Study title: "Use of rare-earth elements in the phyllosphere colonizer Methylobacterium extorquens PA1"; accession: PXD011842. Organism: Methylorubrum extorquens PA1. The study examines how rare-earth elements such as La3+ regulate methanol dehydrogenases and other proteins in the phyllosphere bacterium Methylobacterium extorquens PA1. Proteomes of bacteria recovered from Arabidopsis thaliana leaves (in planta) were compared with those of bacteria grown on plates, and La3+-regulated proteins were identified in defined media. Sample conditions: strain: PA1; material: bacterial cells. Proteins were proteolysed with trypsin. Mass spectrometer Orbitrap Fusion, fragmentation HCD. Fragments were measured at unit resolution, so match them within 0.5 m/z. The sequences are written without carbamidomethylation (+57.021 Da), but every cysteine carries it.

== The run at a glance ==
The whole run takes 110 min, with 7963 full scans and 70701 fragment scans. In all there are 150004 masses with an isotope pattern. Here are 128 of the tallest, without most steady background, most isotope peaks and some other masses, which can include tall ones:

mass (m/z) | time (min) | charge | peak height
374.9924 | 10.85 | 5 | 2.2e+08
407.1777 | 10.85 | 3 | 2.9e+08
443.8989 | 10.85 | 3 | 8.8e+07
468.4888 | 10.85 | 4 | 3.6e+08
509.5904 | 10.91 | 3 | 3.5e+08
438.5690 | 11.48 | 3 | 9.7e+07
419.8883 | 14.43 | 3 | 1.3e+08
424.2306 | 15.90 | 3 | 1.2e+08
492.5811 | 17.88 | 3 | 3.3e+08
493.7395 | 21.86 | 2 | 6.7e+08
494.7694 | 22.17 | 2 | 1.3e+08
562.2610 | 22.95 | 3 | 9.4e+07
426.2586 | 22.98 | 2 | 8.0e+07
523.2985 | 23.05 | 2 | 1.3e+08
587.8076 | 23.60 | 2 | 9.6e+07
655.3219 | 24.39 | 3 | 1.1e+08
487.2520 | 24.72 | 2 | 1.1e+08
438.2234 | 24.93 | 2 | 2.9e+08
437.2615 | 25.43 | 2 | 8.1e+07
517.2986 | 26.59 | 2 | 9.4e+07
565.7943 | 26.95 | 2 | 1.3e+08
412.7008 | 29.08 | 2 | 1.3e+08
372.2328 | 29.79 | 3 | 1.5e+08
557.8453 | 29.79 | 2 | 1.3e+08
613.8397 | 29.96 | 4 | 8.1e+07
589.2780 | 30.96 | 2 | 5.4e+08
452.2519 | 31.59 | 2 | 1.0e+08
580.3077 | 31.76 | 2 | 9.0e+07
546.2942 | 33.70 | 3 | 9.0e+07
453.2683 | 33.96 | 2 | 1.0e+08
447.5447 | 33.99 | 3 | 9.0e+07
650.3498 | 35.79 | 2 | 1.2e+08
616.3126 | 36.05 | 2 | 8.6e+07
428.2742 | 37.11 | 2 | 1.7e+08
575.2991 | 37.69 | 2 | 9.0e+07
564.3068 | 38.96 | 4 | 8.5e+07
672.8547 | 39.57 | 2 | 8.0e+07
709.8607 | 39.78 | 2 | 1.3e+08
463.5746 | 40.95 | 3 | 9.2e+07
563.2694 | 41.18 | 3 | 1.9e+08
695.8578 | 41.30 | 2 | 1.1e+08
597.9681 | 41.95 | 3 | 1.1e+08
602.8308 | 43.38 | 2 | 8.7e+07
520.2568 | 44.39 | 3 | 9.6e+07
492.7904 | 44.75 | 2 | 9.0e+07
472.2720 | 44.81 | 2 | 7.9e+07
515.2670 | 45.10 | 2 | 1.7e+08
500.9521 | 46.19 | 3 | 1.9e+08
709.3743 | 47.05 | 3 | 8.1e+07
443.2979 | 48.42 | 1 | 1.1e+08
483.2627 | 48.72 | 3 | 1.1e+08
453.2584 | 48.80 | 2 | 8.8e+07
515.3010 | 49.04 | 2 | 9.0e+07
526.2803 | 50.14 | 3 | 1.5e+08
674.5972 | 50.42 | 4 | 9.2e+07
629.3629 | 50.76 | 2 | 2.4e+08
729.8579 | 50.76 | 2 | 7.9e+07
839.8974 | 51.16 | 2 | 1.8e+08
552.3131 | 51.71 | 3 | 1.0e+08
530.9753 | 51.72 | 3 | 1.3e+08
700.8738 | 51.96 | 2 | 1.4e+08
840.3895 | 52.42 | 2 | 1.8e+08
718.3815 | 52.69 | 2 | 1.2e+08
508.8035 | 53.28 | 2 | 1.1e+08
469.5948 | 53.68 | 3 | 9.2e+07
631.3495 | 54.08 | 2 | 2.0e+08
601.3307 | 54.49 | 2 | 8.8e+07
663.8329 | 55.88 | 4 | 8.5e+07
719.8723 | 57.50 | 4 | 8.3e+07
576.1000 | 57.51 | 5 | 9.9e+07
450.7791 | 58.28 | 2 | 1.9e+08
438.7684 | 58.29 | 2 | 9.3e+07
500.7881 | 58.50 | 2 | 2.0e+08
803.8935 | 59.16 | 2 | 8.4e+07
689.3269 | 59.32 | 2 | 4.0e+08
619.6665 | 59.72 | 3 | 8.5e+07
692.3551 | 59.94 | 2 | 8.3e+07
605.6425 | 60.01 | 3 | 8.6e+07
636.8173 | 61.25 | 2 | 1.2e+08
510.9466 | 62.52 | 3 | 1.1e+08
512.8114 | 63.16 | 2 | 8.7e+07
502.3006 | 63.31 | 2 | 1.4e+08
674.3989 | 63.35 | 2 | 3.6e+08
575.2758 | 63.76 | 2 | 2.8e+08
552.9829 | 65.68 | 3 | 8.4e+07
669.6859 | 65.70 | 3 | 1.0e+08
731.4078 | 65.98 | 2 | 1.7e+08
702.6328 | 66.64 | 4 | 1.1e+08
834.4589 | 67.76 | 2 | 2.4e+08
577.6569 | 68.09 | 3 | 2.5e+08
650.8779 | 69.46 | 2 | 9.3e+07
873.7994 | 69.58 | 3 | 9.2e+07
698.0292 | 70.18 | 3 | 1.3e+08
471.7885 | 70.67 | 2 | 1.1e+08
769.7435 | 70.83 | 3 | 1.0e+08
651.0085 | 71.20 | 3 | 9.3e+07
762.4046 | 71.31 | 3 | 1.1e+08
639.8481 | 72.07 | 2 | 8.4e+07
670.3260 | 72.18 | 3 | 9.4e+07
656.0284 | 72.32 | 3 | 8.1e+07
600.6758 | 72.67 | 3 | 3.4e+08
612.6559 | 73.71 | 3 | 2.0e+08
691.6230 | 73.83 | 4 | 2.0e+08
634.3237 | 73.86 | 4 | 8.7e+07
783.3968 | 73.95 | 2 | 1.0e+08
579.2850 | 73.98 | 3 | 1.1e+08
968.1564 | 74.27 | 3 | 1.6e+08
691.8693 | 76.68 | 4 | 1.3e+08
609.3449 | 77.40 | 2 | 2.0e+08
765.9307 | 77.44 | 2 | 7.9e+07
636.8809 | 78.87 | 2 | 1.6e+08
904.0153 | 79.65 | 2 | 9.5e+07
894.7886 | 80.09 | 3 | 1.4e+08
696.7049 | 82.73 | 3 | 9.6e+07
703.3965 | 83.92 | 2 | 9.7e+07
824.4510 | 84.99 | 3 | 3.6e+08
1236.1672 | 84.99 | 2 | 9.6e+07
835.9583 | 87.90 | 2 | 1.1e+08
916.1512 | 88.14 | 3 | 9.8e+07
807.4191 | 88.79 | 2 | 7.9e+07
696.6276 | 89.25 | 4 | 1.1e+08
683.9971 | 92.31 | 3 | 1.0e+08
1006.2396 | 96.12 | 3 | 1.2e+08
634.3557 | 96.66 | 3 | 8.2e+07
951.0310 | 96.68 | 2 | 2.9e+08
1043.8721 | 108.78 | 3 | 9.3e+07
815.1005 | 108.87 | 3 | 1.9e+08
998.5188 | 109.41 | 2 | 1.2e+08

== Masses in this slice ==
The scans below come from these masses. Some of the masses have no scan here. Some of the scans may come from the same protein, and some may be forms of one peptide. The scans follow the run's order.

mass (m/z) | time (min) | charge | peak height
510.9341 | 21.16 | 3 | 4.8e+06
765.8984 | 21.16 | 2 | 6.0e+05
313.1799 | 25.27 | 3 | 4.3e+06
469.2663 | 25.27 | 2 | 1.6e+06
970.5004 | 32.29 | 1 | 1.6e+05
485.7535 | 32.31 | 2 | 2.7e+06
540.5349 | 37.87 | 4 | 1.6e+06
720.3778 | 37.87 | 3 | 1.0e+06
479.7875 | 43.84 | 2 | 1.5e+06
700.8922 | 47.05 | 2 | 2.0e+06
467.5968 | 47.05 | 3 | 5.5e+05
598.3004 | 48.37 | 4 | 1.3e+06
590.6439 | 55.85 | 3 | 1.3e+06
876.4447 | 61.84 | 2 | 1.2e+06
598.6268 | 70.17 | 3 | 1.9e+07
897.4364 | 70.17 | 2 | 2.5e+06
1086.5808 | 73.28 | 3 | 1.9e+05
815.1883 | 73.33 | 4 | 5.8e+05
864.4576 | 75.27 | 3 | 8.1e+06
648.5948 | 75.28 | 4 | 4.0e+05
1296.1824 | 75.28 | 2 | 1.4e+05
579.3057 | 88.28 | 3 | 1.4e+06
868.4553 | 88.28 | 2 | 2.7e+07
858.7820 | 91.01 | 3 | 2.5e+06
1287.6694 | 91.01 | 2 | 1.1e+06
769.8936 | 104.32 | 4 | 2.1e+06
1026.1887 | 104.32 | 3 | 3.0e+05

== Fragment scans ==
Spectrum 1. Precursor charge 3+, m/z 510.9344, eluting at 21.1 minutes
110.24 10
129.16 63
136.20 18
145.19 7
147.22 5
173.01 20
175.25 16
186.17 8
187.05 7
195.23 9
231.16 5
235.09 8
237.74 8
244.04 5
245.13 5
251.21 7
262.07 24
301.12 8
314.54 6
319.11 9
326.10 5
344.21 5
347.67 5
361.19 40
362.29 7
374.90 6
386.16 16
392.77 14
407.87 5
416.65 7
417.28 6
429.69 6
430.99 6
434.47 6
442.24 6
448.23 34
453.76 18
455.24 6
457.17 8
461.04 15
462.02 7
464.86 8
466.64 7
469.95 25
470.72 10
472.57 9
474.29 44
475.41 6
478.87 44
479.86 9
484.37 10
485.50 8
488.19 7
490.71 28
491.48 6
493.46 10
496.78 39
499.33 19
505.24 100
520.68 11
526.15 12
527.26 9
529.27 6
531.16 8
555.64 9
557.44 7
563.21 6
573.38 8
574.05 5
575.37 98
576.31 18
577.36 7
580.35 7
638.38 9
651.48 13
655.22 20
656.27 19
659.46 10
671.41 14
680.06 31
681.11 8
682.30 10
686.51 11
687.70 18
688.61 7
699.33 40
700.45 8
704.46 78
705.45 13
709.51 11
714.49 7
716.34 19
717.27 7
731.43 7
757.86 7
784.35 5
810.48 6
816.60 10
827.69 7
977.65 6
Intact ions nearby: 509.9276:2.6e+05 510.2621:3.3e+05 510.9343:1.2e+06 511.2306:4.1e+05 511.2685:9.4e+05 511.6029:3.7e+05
Peptide call: (carb)-EGRPSEKETLVSR, fairly high, 85%
Source protein: Polyribonucleotide nucleotidyltransferase (pnp, A9W8P8, Methylorubrum extorquens)
Peak identities:
* 505.24 = precursor-H2O(3+)
* 575.37 = y5
* 704.46 = y6
* 474.29 = y4
* 478.87 = b8(2+)
* 361.19 = y3
* 699.33 = b6
* 680.06 = y12(2+)
* 262.07 = y2
* 173.01 = b1
* 576.31 = y5 iso1
* 175.25 = y1
* 386.16 = b3
* 705.45 = y6 iso1
* 651.48 = y11(2+)
* 237.74 = y4(2+)
* 573.38 = y10(2+)
* 700.45 = b6 iso1
* 362.29 = y3 iso1
* 475.41 = y4 iso1
* 529.27 = b9(2+)
* 455.24 = a4

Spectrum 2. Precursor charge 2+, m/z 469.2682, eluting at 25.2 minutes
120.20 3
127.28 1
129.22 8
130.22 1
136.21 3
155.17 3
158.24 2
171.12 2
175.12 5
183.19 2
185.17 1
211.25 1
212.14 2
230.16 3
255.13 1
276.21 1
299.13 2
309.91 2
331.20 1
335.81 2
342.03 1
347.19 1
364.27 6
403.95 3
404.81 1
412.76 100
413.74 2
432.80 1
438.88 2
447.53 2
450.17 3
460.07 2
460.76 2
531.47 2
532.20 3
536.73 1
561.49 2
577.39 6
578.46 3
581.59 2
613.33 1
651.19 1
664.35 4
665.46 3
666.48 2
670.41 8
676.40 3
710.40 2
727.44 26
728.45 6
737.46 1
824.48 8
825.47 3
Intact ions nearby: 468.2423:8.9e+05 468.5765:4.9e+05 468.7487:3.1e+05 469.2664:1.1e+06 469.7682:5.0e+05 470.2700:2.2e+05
Peptide call: IPGGYFKR, high, 99%
Source protein: Polyribonucleotide nucleotidyltransferase (pnp, A9W8P8, Methylorubrum extorquens)
Peak identities:
* 412.76 = y7(2+)
* 727.44 = y6
* 824.48 = y7
* 670.41 = y5
* 364.27 = y6(2+)
* 728.45 = y6 iso1
* 175.12 = y1
* 825.47 = y7 iso1
* 120.20 = F immonium
* 450.17 = y3
* 136.21 = Y immonium
* 183.19 = a2
* 710.40 = y6-NH3

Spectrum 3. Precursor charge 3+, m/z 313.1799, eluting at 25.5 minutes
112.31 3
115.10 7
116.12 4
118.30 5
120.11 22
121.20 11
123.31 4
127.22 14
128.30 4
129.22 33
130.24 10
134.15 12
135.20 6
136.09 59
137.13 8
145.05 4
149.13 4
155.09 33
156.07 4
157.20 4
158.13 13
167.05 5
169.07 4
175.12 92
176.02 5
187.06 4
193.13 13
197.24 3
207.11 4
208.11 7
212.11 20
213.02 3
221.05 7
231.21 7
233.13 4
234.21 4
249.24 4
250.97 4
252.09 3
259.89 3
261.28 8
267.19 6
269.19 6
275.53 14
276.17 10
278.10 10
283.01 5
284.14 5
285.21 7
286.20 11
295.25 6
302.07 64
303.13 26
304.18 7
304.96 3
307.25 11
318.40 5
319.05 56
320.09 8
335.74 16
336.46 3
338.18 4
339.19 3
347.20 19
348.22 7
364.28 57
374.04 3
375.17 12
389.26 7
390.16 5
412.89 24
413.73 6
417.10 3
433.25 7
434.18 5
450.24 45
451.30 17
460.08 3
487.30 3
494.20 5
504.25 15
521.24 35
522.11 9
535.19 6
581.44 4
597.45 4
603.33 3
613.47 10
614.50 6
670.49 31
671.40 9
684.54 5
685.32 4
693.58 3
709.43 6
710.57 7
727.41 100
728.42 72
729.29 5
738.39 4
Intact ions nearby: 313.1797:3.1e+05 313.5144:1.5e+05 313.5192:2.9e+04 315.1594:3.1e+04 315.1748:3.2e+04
The same neutral mass as scan 2, in a different charge state and at about the same time. The peaks in common include that scan's y1, y3, y5, y6, y6(2+) and y7(2+).
Peptide call: IPGGYFKR, high, 99%
Source protein: Polyribonucleotide nucleotidyltransferase (pnp, A9W8P8, Methylorubrum extorquens)
Peak identities:
* 727.41 = y6
* 175.12 = y1
* 136.09 = Y immonium
* 364.28 = y6(2+)
* 450.24 = y3
* 670.49 = y5
* 412.89 = y7(2+)
* 120.11 = F immonium
* 451.30 = y3 iso1
* 335.74 = y5(2+)
* 275.53 = y7(3+)
* 193.13 = b2-H2O
* 158.13 = y1-NH3
* 286.20 = y2-NH3
* 613.47 = y4
* 671.40 = y5 iso1

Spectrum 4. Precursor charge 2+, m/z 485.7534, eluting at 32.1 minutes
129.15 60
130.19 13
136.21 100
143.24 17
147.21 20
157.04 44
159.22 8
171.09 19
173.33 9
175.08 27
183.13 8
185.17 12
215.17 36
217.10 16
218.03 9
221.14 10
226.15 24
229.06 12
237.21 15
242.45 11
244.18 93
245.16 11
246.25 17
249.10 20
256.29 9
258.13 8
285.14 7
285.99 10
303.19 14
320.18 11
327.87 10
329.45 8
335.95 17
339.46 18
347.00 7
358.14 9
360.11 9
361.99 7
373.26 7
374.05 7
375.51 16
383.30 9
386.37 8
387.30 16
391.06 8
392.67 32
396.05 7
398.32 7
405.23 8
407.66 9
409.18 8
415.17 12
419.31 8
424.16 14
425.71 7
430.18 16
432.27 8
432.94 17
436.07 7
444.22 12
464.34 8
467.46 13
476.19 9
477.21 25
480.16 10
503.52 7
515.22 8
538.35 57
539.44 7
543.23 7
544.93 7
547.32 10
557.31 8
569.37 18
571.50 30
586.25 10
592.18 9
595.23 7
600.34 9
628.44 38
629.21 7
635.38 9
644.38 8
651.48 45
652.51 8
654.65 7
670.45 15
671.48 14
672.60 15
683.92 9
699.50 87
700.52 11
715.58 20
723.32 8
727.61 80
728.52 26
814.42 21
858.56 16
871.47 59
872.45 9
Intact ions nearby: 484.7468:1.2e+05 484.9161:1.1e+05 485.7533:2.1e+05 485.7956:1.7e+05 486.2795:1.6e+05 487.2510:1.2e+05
Peptide call: VGYLNGGYK, high, 98%
Source protein: Polyribonucleotide nucleotidyltransferase (pnp, A9W8P8, Methylorubrum extorquens)
Peak identities:
* 136.21 = Y immonium
* 129.15 = a2
* 871.47 = y8
* 538.35 = y5
* 651.48 = y6
* 157.04 = b2
* 814.42 = y7
* 147.21 = y1
* 320.18 = b3
* 547.32 = b5
* 872.45 = y8 iso1
* 644.38 = b7-NH3
* 405.23 = a4
* 652.51 = y6 iso1
* 539.44 = y5 iso1

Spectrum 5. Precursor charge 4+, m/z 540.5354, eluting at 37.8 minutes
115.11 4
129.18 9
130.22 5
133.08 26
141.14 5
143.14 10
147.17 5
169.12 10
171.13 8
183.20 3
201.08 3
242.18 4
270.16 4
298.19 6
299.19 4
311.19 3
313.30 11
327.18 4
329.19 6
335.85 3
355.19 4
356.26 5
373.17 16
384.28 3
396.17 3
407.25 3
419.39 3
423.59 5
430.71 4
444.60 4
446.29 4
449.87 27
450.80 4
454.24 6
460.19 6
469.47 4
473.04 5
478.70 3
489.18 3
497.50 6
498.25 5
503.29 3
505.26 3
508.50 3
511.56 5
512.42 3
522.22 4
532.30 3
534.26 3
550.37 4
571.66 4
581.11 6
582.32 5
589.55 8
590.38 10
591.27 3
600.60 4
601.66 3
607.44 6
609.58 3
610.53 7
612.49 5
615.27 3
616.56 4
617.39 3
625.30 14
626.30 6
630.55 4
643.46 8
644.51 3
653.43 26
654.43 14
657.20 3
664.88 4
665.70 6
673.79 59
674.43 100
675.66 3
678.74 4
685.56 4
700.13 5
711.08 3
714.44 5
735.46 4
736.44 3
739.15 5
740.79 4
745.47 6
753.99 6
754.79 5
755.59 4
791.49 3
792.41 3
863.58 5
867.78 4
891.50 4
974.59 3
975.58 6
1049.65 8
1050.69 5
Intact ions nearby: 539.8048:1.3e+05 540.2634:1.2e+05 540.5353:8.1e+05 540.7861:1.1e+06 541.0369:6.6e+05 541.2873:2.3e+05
Peptide call: AKVVAALCPAEGEQKFSPEK, high, 99%
Source protein: Polyribonucleotide nucleotidyltransferase (pnp, A9W8P8, Methylorubrum extorquens)
Peak identities:
* 673.79 = y12(2+)
* 449.87 = y12(3+)
* 653.43 = b7
* 373.17 = y3
* 654.43 = b7 iso1
* 625.30 = y11(2+)
* 129.18 = y1-H2O
* 1049.65 = y9
* 607.44 = y5
* 460.19 = y4
* 1050.69 = y9 iso1
* 147.17 = y1
* 863.58 = y7
* 469.47 = b5
* 735.46 = y6

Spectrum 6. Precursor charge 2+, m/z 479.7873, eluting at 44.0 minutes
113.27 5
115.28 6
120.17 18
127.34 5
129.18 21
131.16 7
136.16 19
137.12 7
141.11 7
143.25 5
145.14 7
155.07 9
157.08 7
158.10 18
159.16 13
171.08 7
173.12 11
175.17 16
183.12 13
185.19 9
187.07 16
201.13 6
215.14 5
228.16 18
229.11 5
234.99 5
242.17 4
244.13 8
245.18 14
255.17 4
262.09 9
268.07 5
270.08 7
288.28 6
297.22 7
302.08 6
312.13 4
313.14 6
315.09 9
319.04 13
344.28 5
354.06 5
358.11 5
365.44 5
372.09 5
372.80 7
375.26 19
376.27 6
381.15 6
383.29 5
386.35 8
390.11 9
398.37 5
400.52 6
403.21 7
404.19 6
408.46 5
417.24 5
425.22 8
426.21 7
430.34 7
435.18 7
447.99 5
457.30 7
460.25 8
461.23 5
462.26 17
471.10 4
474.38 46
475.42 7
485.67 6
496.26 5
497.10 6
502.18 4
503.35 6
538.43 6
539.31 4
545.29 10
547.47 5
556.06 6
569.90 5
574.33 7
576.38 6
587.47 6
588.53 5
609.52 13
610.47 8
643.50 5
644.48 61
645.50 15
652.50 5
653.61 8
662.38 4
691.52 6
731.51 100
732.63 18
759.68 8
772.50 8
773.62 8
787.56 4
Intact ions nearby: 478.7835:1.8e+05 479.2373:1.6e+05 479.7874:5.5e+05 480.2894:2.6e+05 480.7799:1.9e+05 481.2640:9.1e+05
Peptide call: AGVSGIVLSR, high, 99%
Source protein: RND efflux transporter, MFP subunit (cliA, A0A2N9AKB4, Methylorubrum extorquens)
Peak identities:
* 731.51 = y7
* 644.48 = y6
* 474.38 = y4
* 129.18 = b2
* 375.26 = y3
* 158.10 = y1-NH3
* 228.16 = b3
* 732.63 = y7 iso1
* 175.17 = y1
* 645.50 = y6 iso1
* 245.18 = y2-NH3
* 315.09 = b4
* 262.09 = y2
* 297.22 = b4-H2O
* 475.42 = y4 iso1
* 587.47 = y5
* 376.27 = y3 iso1

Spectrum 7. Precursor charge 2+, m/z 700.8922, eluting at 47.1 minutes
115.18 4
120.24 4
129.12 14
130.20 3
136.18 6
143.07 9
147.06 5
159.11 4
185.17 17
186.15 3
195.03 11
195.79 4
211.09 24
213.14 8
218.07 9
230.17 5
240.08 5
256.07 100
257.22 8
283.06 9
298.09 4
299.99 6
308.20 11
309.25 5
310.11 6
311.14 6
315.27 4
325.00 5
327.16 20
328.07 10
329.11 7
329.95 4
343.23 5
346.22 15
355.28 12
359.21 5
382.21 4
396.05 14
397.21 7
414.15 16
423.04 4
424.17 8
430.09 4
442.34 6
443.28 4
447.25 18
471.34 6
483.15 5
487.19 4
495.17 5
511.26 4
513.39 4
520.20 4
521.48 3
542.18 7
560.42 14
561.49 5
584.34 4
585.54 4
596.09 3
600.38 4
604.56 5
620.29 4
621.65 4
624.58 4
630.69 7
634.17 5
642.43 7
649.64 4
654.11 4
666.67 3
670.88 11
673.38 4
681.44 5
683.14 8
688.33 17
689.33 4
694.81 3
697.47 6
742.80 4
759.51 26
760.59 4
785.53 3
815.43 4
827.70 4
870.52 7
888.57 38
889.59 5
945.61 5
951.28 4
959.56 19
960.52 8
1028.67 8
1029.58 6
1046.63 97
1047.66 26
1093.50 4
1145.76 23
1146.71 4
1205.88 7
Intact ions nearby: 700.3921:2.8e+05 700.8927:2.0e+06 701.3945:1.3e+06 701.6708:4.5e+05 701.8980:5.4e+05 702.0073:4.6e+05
Peptide call: AALVSAEAQLTQAK, high, 99%
Source protein: RND efflux transporter, MFP subunit (cliA, A0A2N9AKB4, Methylorubrum extorquens)
Peak identities:
* 256.07 = b3
* 1046.63 = y10
* 888.57 = y8
* 759.51 = y7
* 1047.66 = y10 iso1
* 1145.76 = y11
* 959.56 = y9
* 447.25 = y4
* 688.33 = y6
* 346.22 = y3
* 129.12 = y1-H2O
* 560.42 = y5
* 355.28 = b4
* 143.07 = b2
* 218.07 = y2
* 1028.67 = y10-H2O
* 960.52 = y9 iso1
* 642.43 = b7
* 870.52 = y8-H2O
* 442.34 = b5
* 147.06 = y1
* 561.49 = y5 iso1
* 889.59 = y8 iso1
* 513.39 = b6
* 115.18 = a2
* 689.33 = y6 iso1
* 760.59 = y7 iso1
* 1146.71 = y11 iso1

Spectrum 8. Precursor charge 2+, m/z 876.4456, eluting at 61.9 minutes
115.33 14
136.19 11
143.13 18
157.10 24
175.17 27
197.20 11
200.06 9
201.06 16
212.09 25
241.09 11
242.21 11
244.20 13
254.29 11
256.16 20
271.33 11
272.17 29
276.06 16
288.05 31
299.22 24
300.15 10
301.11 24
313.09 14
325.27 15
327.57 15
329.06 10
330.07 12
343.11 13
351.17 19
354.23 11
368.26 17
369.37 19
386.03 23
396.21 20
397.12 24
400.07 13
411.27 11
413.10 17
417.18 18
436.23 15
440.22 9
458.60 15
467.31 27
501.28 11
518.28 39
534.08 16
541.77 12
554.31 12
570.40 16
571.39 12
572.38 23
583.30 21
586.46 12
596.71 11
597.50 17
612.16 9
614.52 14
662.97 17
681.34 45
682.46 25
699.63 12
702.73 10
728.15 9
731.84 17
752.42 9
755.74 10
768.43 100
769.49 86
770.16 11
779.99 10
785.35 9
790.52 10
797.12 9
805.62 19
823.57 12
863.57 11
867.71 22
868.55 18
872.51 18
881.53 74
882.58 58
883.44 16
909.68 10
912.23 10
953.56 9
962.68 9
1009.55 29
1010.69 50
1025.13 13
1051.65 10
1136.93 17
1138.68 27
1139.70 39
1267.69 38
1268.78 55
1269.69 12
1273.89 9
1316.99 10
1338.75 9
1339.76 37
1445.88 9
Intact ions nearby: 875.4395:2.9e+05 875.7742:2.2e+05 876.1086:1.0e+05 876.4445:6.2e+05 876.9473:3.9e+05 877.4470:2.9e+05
Peptide call: AALGTAEEQLSYTELR, high, 99%
Source protein: RND efflux transporter, MFP subunit (cliA, A0A2N9AKB4, Methylorubrum extorquens)
Peak identities:
* 768.43 = y6
* 881.53 = y7
* 681.34 = y5
* 518.28 = y4
* 1267.69 = y10
* 288.05 = y2
* 1009.55 = y8
* 467.31 = b6-H2O
* 1138.68 = y9
* 175.17 = y1
* 682.46 = y5 iso1
* 157.10 = y1-H2O
* 867.71 = precursor-H2O(2+)
* 396.21 = b5-H2O
* 256.16 = b3
* 805.62 = y14(2+)
* 143.13 = b2
* 417.18 = y3
* 313.09 = b4
* 136.19 = Y immonium
* 501.28 = y4-NH3
* 1338.75 = y11

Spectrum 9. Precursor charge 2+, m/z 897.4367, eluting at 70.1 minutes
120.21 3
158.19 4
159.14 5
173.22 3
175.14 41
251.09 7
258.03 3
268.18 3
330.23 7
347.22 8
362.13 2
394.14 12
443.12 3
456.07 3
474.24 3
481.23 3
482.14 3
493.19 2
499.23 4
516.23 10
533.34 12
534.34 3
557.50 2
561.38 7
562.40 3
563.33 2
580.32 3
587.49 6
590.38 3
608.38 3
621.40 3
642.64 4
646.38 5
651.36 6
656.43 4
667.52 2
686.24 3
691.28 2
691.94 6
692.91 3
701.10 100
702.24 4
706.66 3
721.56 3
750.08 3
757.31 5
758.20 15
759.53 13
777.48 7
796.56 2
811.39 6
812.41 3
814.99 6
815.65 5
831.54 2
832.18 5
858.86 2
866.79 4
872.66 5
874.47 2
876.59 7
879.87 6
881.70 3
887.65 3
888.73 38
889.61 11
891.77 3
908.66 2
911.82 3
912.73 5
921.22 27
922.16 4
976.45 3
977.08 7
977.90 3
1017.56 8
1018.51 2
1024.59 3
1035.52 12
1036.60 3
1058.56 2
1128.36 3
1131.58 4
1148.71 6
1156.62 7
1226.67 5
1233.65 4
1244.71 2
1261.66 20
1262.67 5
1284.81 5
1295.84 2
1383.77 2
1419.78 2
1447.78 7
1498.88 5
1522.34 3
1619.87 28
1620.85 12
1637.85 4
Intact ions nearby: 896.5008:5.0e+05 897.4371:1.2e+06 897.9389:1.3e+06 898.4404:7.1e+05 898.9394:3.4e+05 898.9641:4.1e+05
Peptide call: MFDVQREELIWGDR, high, 99%
Source protein: Polyribonucleotide nucleotidyltransferase (pnp, A9W8P8, Methylorubrum extorquens)
Peak identities:
* 701.10 = y11(2+)
* 175.14 = y1
* 888.73 = precursor-H2O(2+)
* 1619.87 = b13
* 1261.66 = b10
* 758.20 = y12(2+)
* 759.53 = y6
* 533.34 = y4
* 394.14 = b3
* 1035.52 = b8
* 1620.85 = b13 iso1
* 516.23 = y4-NH3
* 347.22 = y3
* 1447.78 = b11
* 1156.62 = y9-NH3
* 330.23 = y3-NH3
* 251.09 = a2
* 777.48 = b6
* 1148.71 = b9
* 651.36 = y10(2+)
* 1262.67 = b10 iso1
* 1498.88 = y12-NH3
* 159.14 = W immonium
* 646.38 = y5
* 1131.58 = b9-NH3
* 1233.65 = a10
* 158.19 = y1-NH3
* 1036.60 = b8 iso1
* 621.40 = b5
* 120.21 = F immonium
* 534.34 = y4 iso1
* 1419.78 = a11
* 1383.77 = y11-NH3
* 493.19 = b4
* 1244.71 = b10-NH3

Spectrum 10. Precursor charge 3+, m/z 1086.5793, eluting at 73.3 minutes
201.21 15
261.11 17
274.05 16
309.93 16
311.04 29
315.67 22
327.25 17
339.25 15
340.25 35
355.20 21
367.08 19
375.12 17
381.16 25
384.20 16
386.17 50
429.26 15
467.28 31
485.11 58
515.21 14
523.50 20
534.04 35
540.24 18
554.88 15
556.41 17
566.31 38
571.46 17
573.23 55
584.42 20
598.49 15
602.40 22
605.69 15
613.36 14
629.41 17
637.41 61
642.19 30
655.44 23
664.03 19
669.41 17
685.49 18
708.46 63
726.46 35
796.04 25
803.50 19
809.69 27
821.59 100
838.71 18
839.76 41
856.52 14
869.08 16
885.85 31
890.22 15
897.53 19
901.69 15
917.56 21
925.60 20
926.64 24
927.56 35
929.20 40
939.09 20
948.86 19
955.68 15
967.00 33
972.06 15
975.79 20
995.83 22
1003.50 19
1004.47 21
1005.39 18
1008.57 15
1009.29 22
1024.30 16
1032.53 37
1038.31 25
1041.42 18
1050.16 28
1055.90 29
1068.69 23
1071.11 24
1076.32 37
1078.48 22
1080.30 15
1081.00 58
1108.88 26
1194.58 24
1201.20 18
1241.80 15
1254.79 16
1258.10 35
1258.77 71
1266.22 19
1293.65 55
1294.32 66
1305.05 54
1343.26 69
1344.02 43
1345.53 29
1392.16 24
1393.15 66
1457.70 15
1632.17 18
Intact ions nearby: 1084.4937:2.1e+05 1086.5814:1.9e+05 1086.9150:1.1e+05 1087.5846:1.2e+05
Peptide call: SGETVVVAGIQFLRPGQHVALAAQDAAPEPTK, fairly high, 90%
Source protein: RND efflux transporter, MFP subunit (cliA, A0A2N9AKB4, Methylorubrum extorquens)
Peak identities:
* 1343.26 = y26(2+)
* 1393.15 = y27(2+) or b28(2+)
* 1293.65 = y25(2+)
* 573.23 = b6
* 929.20 = y27(3+) or b28(3+)
* 1258.10 = y24(2+)
* 642.19 = y6 or y13(2+)
* 1194.58 = y12-NH3
* 995.83 = y29(3+)
* 1004.47 = b30(3+)
* 939.09 = b18(2+)
* 1041.42 = b11
* 571.46 = y5
* 327.25 = y3-H2O
* 375.12 = b4
* 274.05 = b3
* 1024.30 = b20(2+)
* 972.06 = b29(3+)
* 1457.70 = b14 or b29(2+)

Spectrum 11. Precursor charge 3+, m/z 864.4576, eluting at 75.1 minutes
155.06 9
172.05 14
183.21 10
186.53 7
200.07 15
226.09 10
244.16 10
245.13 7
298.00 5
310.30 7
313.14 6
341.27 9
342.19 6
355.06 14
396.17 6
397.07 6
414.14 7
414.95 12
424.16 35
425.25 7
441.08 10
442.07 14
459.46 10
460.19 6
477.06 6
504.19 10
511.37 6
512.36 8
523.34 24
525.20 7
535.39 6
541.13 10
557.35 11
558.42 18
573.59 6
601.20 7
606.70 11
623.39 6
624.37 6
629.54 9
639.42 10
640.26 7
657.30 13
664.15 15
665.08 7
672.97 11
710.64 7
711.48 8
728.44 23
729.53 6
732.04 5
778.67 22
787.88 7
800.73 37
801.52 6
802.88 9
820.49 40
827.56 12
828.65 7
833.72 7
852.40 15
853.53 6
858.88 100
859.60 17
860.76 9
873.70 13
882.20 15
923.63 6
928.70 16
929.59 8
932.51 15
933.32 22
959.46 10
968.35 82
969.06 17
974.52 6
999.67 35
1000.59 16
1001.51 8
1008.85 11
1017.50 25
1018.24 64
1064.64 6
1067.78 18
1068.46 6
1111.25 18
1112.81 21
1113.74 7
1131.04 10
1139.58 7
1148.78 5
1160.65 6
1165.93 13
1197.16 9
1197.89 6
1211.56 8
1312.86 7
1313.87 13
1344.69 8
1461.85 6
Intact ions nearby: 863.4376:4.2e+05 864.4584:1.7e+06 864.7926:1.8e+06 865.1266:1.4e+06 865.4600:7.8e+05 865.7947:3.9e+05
Peptide call: QADGSVVATYGETTVLATVVAGKEPK, high, 99%
Source protein: Polyribonucleotide nucleotidyltransferase (pnp, A9W8P8, Methylorubrum extorquens)
Peak identities:
* 858.88 = precursor-H2O(3+)
* 968.35 = y19(2+)
* 800.73 = y16(2+)
* 999.67 = y10
* 1017.50 = y20(2+) or b21(2+)
* 728.44 = y7 or b8
* 1112.81 = y11
* 558.42 = y5 or b6
* 1000.59 = y10 iso1
* 928.70 = y9
* 932.51 = b19(2+) or y18(2+)
* 882.20 = y17(2+)
* 200.07 = b2
* 172.05 = a2
* 657.30 = b7 or y13(2+)
* 827.56 = y8
* 606.70 = y12(2+)
* 1008.85 = b21-H2O(2+) or y20-H2O(2+)
* 183.21 = b2-NH3
* 244.16 = y2
* 459.46 = b5
* 639.42 = b7-H2O
* 629.54 = y6
* 929.59 = y9 iso1
* 1113.74 = y11 iso1
* 1312.86 = y13
* 828.65 = y8 iso1
* 974.52 = b10-H2O
* 1160.65 = b12-H2O
* 1461.85 = b15-H2O

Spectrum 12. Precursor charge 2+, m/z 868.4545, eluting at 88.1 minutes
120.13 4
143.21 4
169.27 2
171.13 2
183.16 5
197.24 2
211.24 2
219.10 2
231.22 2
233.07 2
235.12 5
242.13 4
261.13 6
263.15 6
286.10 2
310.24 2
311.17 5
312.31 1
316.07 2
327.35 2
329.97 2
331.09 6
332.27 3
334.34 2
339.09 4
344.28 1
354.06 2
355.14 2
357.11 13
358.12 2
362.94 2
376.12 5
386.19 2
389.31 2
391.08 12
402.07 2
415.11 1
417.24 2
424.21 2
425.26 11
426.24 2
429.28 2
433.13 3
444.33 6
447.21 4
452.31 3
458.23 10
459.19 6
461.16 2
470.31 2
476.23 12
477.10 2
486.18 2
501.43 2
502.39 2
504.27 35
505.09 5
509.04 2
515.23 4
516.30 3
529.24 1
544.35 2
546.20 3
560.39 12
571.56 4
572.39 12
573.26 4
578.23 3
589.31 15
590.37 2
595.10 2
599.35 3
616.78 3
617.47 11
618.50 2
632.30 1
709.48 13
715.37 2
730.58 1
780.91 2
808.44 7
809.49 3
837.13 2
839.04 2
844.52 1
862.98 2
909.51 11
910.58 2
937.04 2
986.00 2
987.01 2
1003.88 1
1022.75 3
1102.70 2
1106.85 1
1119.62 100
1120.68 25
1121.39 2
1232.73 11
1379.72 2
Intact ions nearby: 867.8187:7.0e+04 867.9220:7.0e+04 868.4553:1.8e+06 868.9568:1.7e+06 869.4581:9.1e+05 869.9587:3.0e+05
Peptide call: AGIDFLPLTVNYQER, high, 99%
Source protein: Polyribonucleotide nucleotidyltransferase (pnp, A9W8P8, Methylorubrum extorquens)
Peak identities:
* 1119.62 = y9
* 504.27 = b5
* 1120.68 = y9 iso1
* 589.31 = a6
* 709.48 = y5
* 357.11 = b4
* 476.23 = a5
* 560.39 = y9(2+)
* 909.51 = y7
* 1232.73 = y10
* 617.47 = b6
* 808.44 = y6
* 505.09 = b5 iso1
* 242.13 = b3
* 120.13 = F immonium
* 599.35 = b6-H2O
* 578.23 = y4-NH3
* 286.10 = y2-H2O
* 618.50 = b6 iso1
* 358.12 = b4 iso1

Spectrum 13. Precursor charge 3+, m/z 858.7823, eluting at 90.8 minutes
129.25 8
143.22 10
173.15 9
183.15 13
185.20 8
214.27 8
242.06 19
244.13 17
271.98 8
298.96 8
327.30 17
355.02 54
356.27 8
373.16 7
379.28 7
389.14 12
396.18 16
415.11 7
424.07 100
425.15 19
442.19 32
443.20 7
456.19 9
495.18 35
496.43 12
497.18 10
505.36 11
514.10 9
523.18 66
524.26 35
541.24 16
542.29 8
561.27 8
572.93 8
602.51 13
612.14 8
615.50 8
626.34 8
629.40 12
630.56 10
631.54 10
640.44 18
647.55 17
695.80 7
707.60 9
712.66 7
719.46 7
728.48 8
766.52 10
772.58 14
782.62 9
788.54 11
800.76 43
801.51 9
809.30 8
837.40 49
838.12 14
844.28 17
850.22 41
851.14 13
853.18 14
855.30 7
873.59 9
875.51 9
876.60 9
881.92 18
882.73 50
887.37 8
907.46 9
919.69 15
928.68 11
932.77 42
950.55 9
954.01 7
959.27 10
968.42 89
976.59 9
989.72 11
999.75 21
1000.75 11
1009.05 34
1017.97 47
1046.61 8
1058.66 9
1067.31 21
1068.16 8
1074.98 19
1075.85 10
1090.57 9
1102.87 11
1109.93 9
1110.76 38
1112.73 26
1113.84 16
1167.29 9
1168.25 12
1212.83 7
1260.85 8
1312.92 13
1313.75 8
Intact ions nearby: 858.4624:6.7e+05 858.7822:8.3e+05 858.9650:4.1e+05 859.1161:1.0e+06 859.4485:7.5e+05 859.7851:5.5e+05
Against scan 11, this peptide measures about 17.03 Da lighter. The peaks in common include scan 11's y6, y9, y10, y11, y13, y16(2+), y17(2+) and y19(2+). Shifted by that mass: that scan's b2 to 183.15, b5 to 442.19.
Peptide call: (pyro)-QADGSVVATYGETTVLATVVAGKEPK, high, 99%
Source protein: Polyribonucleotide nucleotidyltransferase (pnp, A9W8P8, Methylorubrum extorquens)
Peak identities:
* 968.42 = y19(2+)
* 523.18 = b6-H2O
* 355.02 = b4
* 1017.97 = y20(2+)
* 800.76 = y16(2+)
* 932.77 = y18(2+)
* 1110.76 = y22(2+)
* 1009.05 = b21(2+)
* 442.19 = b5
* 1112.73 = y11
* 1067.31 = y21(2+)
* 999.75 = y10
* 640.44 = b7
* 881.92 = y17(2+)
* 244.13 = y2
* 541.24 = b6
* 1113.84 = y11 iso1
* 853.18 = precursor-H2O(3+)
* 1312.92 = y13
* 183.15 = b2
* 629.40 = y6
* 928.68 = y9
* 788.54 = b16(2+)
* 1000.75 = y10 iso1
* 707.60 = y14(2+)
* 129.25 = y1-H2O
* 728.48 = y7
* 542.29 = b6 iso1
* 1313.75 = y13 iso1
* 443.20 = b5 iso1
* 373.16 = y3

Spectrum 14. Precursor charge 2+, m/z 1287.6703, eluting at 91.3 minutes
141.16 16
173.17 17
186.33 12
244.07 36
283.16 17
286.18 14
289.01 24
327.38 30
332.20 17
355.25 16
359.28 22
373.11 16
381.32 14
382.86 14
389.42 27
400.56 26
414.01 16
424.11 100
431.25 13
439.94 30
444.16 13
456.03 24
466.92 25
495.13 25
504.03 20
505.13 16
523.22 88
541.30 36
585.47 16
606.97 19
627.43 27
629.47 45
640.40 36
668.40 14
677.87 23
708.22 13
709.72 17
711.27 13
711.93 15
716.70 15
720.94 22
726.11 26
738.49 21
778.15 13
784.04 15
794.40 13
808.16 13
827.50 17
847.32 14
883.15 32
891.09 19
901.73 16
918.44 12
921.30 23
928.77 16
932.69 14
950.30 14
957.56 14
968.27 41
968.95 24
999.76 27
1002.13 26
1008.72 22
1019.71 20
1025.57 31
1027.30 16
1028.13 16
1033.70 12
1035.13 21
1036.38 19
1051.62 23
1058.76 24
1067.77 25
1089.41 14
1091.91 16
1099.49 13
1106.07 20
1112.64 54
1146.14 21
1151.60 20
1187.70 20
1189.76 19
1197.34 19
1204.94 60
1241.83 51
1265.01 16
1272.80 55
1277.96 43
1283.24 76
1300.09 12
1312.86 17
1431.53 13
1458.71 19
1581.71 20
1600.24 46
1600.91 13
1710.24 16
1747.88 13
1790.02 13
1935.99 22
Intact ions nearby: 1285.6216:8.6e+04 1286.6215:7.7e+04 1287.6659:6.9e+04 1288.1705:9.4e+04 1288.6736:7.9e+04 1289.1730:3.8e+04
Same neutral mass as scan 13, at another charge and at about the same time. Shared peaks include that scan's y3, y6, y9, y10, y11, y13, y18(2+) and y19(2+).
Peptide call: (pyro)-QADGSVVATYGETTVLATVVAGKEPK, high, 99%
Source protein: Polyribonucleotide nucleotidyltransferase (pnp, A9W8P8, Methylorubrum extorquens)
Peak identities:
* 424.11 = b5-H2O
* 523.22 = b6-H2O
* 1112.64 = y11
* 1600.24 = y16
* 629.47 = y6
* 968.27 = y19(2+)
* 640.40 = b7
* 244.07 = y2
* 541.30 = b6
* 999.76 = y10
* 827.50 = y8
* 1312.86 = y13
* 928.77 = y9
* 355.25 = b4
* 373.11 = y3
* 932.69 = y18(2+)
* 957.56 = b10-H2O
* 1747.88 = b18
* 794.40 = b9-H2O
* 711.27 = b8

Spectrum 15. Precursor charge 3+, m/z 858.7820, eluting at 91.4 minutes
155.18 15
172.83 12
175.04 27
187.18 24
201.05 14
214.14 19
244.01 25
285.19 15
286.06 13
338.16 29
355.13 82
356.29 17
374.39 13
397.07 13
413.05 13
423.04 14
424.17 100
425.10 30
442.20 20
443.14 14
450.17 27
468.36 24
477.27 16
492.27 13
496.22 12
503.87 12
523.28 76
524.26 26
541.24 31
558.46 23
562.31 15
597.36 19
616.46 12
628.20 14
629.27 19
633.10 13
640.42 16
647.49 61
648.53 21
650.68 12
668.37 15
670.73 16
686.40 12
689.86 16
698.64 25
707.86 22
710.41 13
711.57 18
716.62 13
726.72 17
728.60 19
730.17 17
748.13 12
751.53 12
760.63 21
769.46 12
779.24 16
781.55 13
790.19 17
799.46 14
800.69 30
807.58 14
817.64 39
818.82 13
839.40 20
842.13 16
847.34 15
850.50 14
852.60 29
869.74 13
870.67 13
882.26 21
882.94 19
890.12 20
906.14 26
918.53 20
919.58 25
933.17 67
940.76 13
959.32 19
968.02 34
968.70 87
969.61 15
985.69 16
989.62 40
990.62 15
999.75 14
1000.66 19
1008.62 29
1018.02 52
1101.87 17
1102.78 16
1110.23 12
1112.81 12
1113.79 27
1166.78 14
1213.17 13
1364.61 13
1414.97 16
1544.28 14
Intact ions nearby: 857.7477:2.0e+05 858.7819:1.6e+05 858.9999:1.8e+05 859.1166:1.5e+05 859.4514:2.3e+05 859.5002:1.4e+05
The same precursor as scan 13. Recurring here: that scan's y6, y7, y10, y11, y16(2+), y17(2+), y19(2+) and y20(2+).
Peptide call: (pyro)-QADGSVVATYGETTVLATVVAGKEPK, high, 99%
Source protein: Polyribonucleotide nucleotidyltransferase (pnp, A9W8P8, Methylorubrum extorquens)
Peak identities:
* 424.17 = b5-H2O
* 355.13 = b4
* 523.28 = b6-H2O
* 1018.02 = y20(2+)
* 968.02 = y19(2+)
* 541.24 = b6
* 800.69 = y16(2+)
* 425.10 = b5-H2O iso1
* 338.16 = b4-NH3
* 524.26 = b6-H2O iso1
* 244.01 = y2
* 558.46 = y5
* 882.26 = y17(2+)
* 442.20 = b5
* 728.60 = y7
* 629.27 = y6
* 356.29 = b4 iso1
* 1101.87 = b23(2+) or y22-H2O(2+)
* 640.42 = b7
* 155.18 = a2
* 999.75 = y10
* 710.41 = y7-H2O
* 1112.81 = y11

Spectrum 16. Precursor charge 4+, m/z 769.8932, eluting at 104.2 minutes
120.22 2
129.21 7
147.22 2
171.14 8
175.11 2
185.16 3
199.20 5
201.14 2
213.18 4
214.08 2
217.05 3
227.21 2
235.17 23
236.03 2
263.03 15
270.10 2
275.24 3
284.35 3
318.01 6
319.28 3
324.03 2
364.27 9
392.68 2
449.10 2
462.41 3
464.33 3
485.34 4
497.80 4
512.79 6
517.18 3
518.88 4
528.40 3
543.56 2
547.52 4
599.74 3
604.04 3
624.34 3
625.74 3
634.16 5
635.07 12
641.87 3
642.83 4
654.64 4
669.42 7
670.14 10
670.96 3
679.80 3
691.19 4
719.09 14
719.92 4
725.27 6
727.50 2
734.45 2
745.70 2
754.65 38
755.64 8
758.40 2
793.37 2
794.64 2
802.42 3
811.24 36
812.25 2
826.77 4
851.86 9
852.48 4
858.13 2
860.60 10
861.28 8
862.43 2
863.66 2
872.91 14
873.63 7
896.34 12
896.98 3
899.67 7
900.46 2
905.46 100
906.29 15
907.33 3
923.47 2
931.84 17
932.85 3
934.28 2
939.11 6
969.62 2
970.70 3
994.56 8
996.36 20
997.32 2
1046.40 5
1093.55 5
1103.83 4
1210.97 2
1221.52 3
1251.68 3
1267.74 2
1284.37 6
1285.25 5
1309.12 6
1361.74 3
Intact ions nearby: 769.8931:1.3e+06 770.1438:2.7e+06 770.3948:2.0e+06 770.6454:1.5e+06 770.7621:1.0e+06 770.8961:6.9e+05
Peptide call: DFTPPENADVEAAVLAVAETELREAYKK, high, 99%
Source protein: Polyribonucleotide nucleotidyltransferase (pnp, A9W8P8, Methylorubrum extorquens)
Peak identities:
* 905.46 = y25(3+)
* 754.65 = y13(2+)
* 811.24 = y14(2+)
* 235.17 = a2
* 996.36 = y18(2+)
* 931.84 = y17(2+)
* 263.03 = b2
* 719.09 = y12(2+)
* 872.91 = y24(3+)
* 896.34 = y16(2+)
* 860.60 = y15(2+)
* 364.27 = b3
* 851.86 = y15-H2O(2+) or y15-NH3(2+)
* 275.24 = y2
* 147.22 = y1
* 120.22 = F immonium

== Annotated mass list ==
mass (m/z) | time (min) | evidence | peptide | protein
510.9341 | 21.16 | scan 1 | (carb)-EGRPSEKETLVSR | pnp
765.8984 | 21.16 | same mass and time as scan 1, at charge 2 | (carb)-EGRPSEKETLVSR | pnp
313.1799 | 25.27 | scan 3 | IPGGYFKR | pnp
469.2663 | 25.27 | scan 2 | IPGGYFKR | pnp
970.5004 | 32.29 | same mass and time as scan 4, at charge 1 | VGYLNGGYK | pnp
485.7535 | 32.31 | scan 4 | VGYLNGGYK | pnp
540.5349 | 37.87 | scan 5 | AKVVAALCPAEGEQKFSPEK | pnp
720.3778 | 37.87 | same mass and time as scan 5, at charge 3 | AKVVAALCPAEGEQKFSPEK | pnp
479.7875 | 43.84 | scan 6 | AGVSGIVLSR | cliA
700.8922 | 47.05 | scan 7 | AALVSAEAQLTQAK | cliA
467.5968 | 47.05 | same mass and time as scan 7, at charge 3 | AALVSAEAQLTQAK | cliA
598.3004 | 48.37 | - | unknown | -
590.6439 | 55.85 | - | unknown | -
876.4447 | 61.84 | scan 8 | AALGTAEEQLSYTELR | cliA
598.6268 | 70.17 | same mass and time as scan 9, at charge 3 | MFDVQREELIWGDR | pnp
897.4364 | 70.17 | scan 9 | MFDVQREELIWGDR | pnp
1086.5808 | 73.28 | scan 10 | SGETVVVAGIQFLRPGQHVALAAQDAAPEPTK | cliA
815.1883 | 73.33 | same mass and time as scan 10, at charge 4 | SGETVVVAGIQFLRPGQHVALAAQDAAPEPTK | cliA
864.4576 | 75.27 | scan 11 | QADGSVVATYGETTVLATVVAGKEPK | pnp
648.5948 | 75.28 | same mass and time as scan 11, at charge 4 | QADGSVVATYGETTVLATVVAGKEPK | pnp
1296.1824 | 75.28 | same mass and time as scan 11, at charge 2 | QADGSVVATYGETTVLATVVAGKEPK | pnp
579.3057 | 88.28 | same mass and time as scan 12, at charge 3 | AGIDFLPLTVNYQER | pnp
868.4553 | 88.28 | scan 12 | AGIDFLPLTVNYQER | pnp
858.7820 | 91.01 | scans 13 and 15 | (pyro)-QADGSVVATYGETTVLATVVAGKEPK | pnp
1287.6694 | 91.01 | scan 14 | (pyro)-QADGSVVATYGETTVLATVVAGKEPK | pnp
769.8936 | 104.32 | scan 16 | DFTPPENADVEAAVLAVAETELREAYKK | pnp
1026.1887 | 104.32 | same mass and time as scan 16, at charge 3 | DFTPPENADVEAAVLAVAETELREAYKK | pnp

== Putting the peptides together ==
- Scans 1, 2, 3, 4, 5, 9, 11, 12, 13, 14, 15 and 16: 8 peptides of Polyribonucleotide nucleotidyltransferase (pnp, A9W8P8, Methylorubrum extorquens). These scans cover residues 1-14, 26-66, 73-93, 154-162, 232-259 and 274-293 of its 745 residues.
- Scans 6, 7, 8 and 10: 4 peptides of RND efflux transporter, MFP subunit (cliA, A0A2N9AKB4, Methylorubrum extorquens). These scans cover residues 118-131, 170-195 and 348-379 of its 387 residues.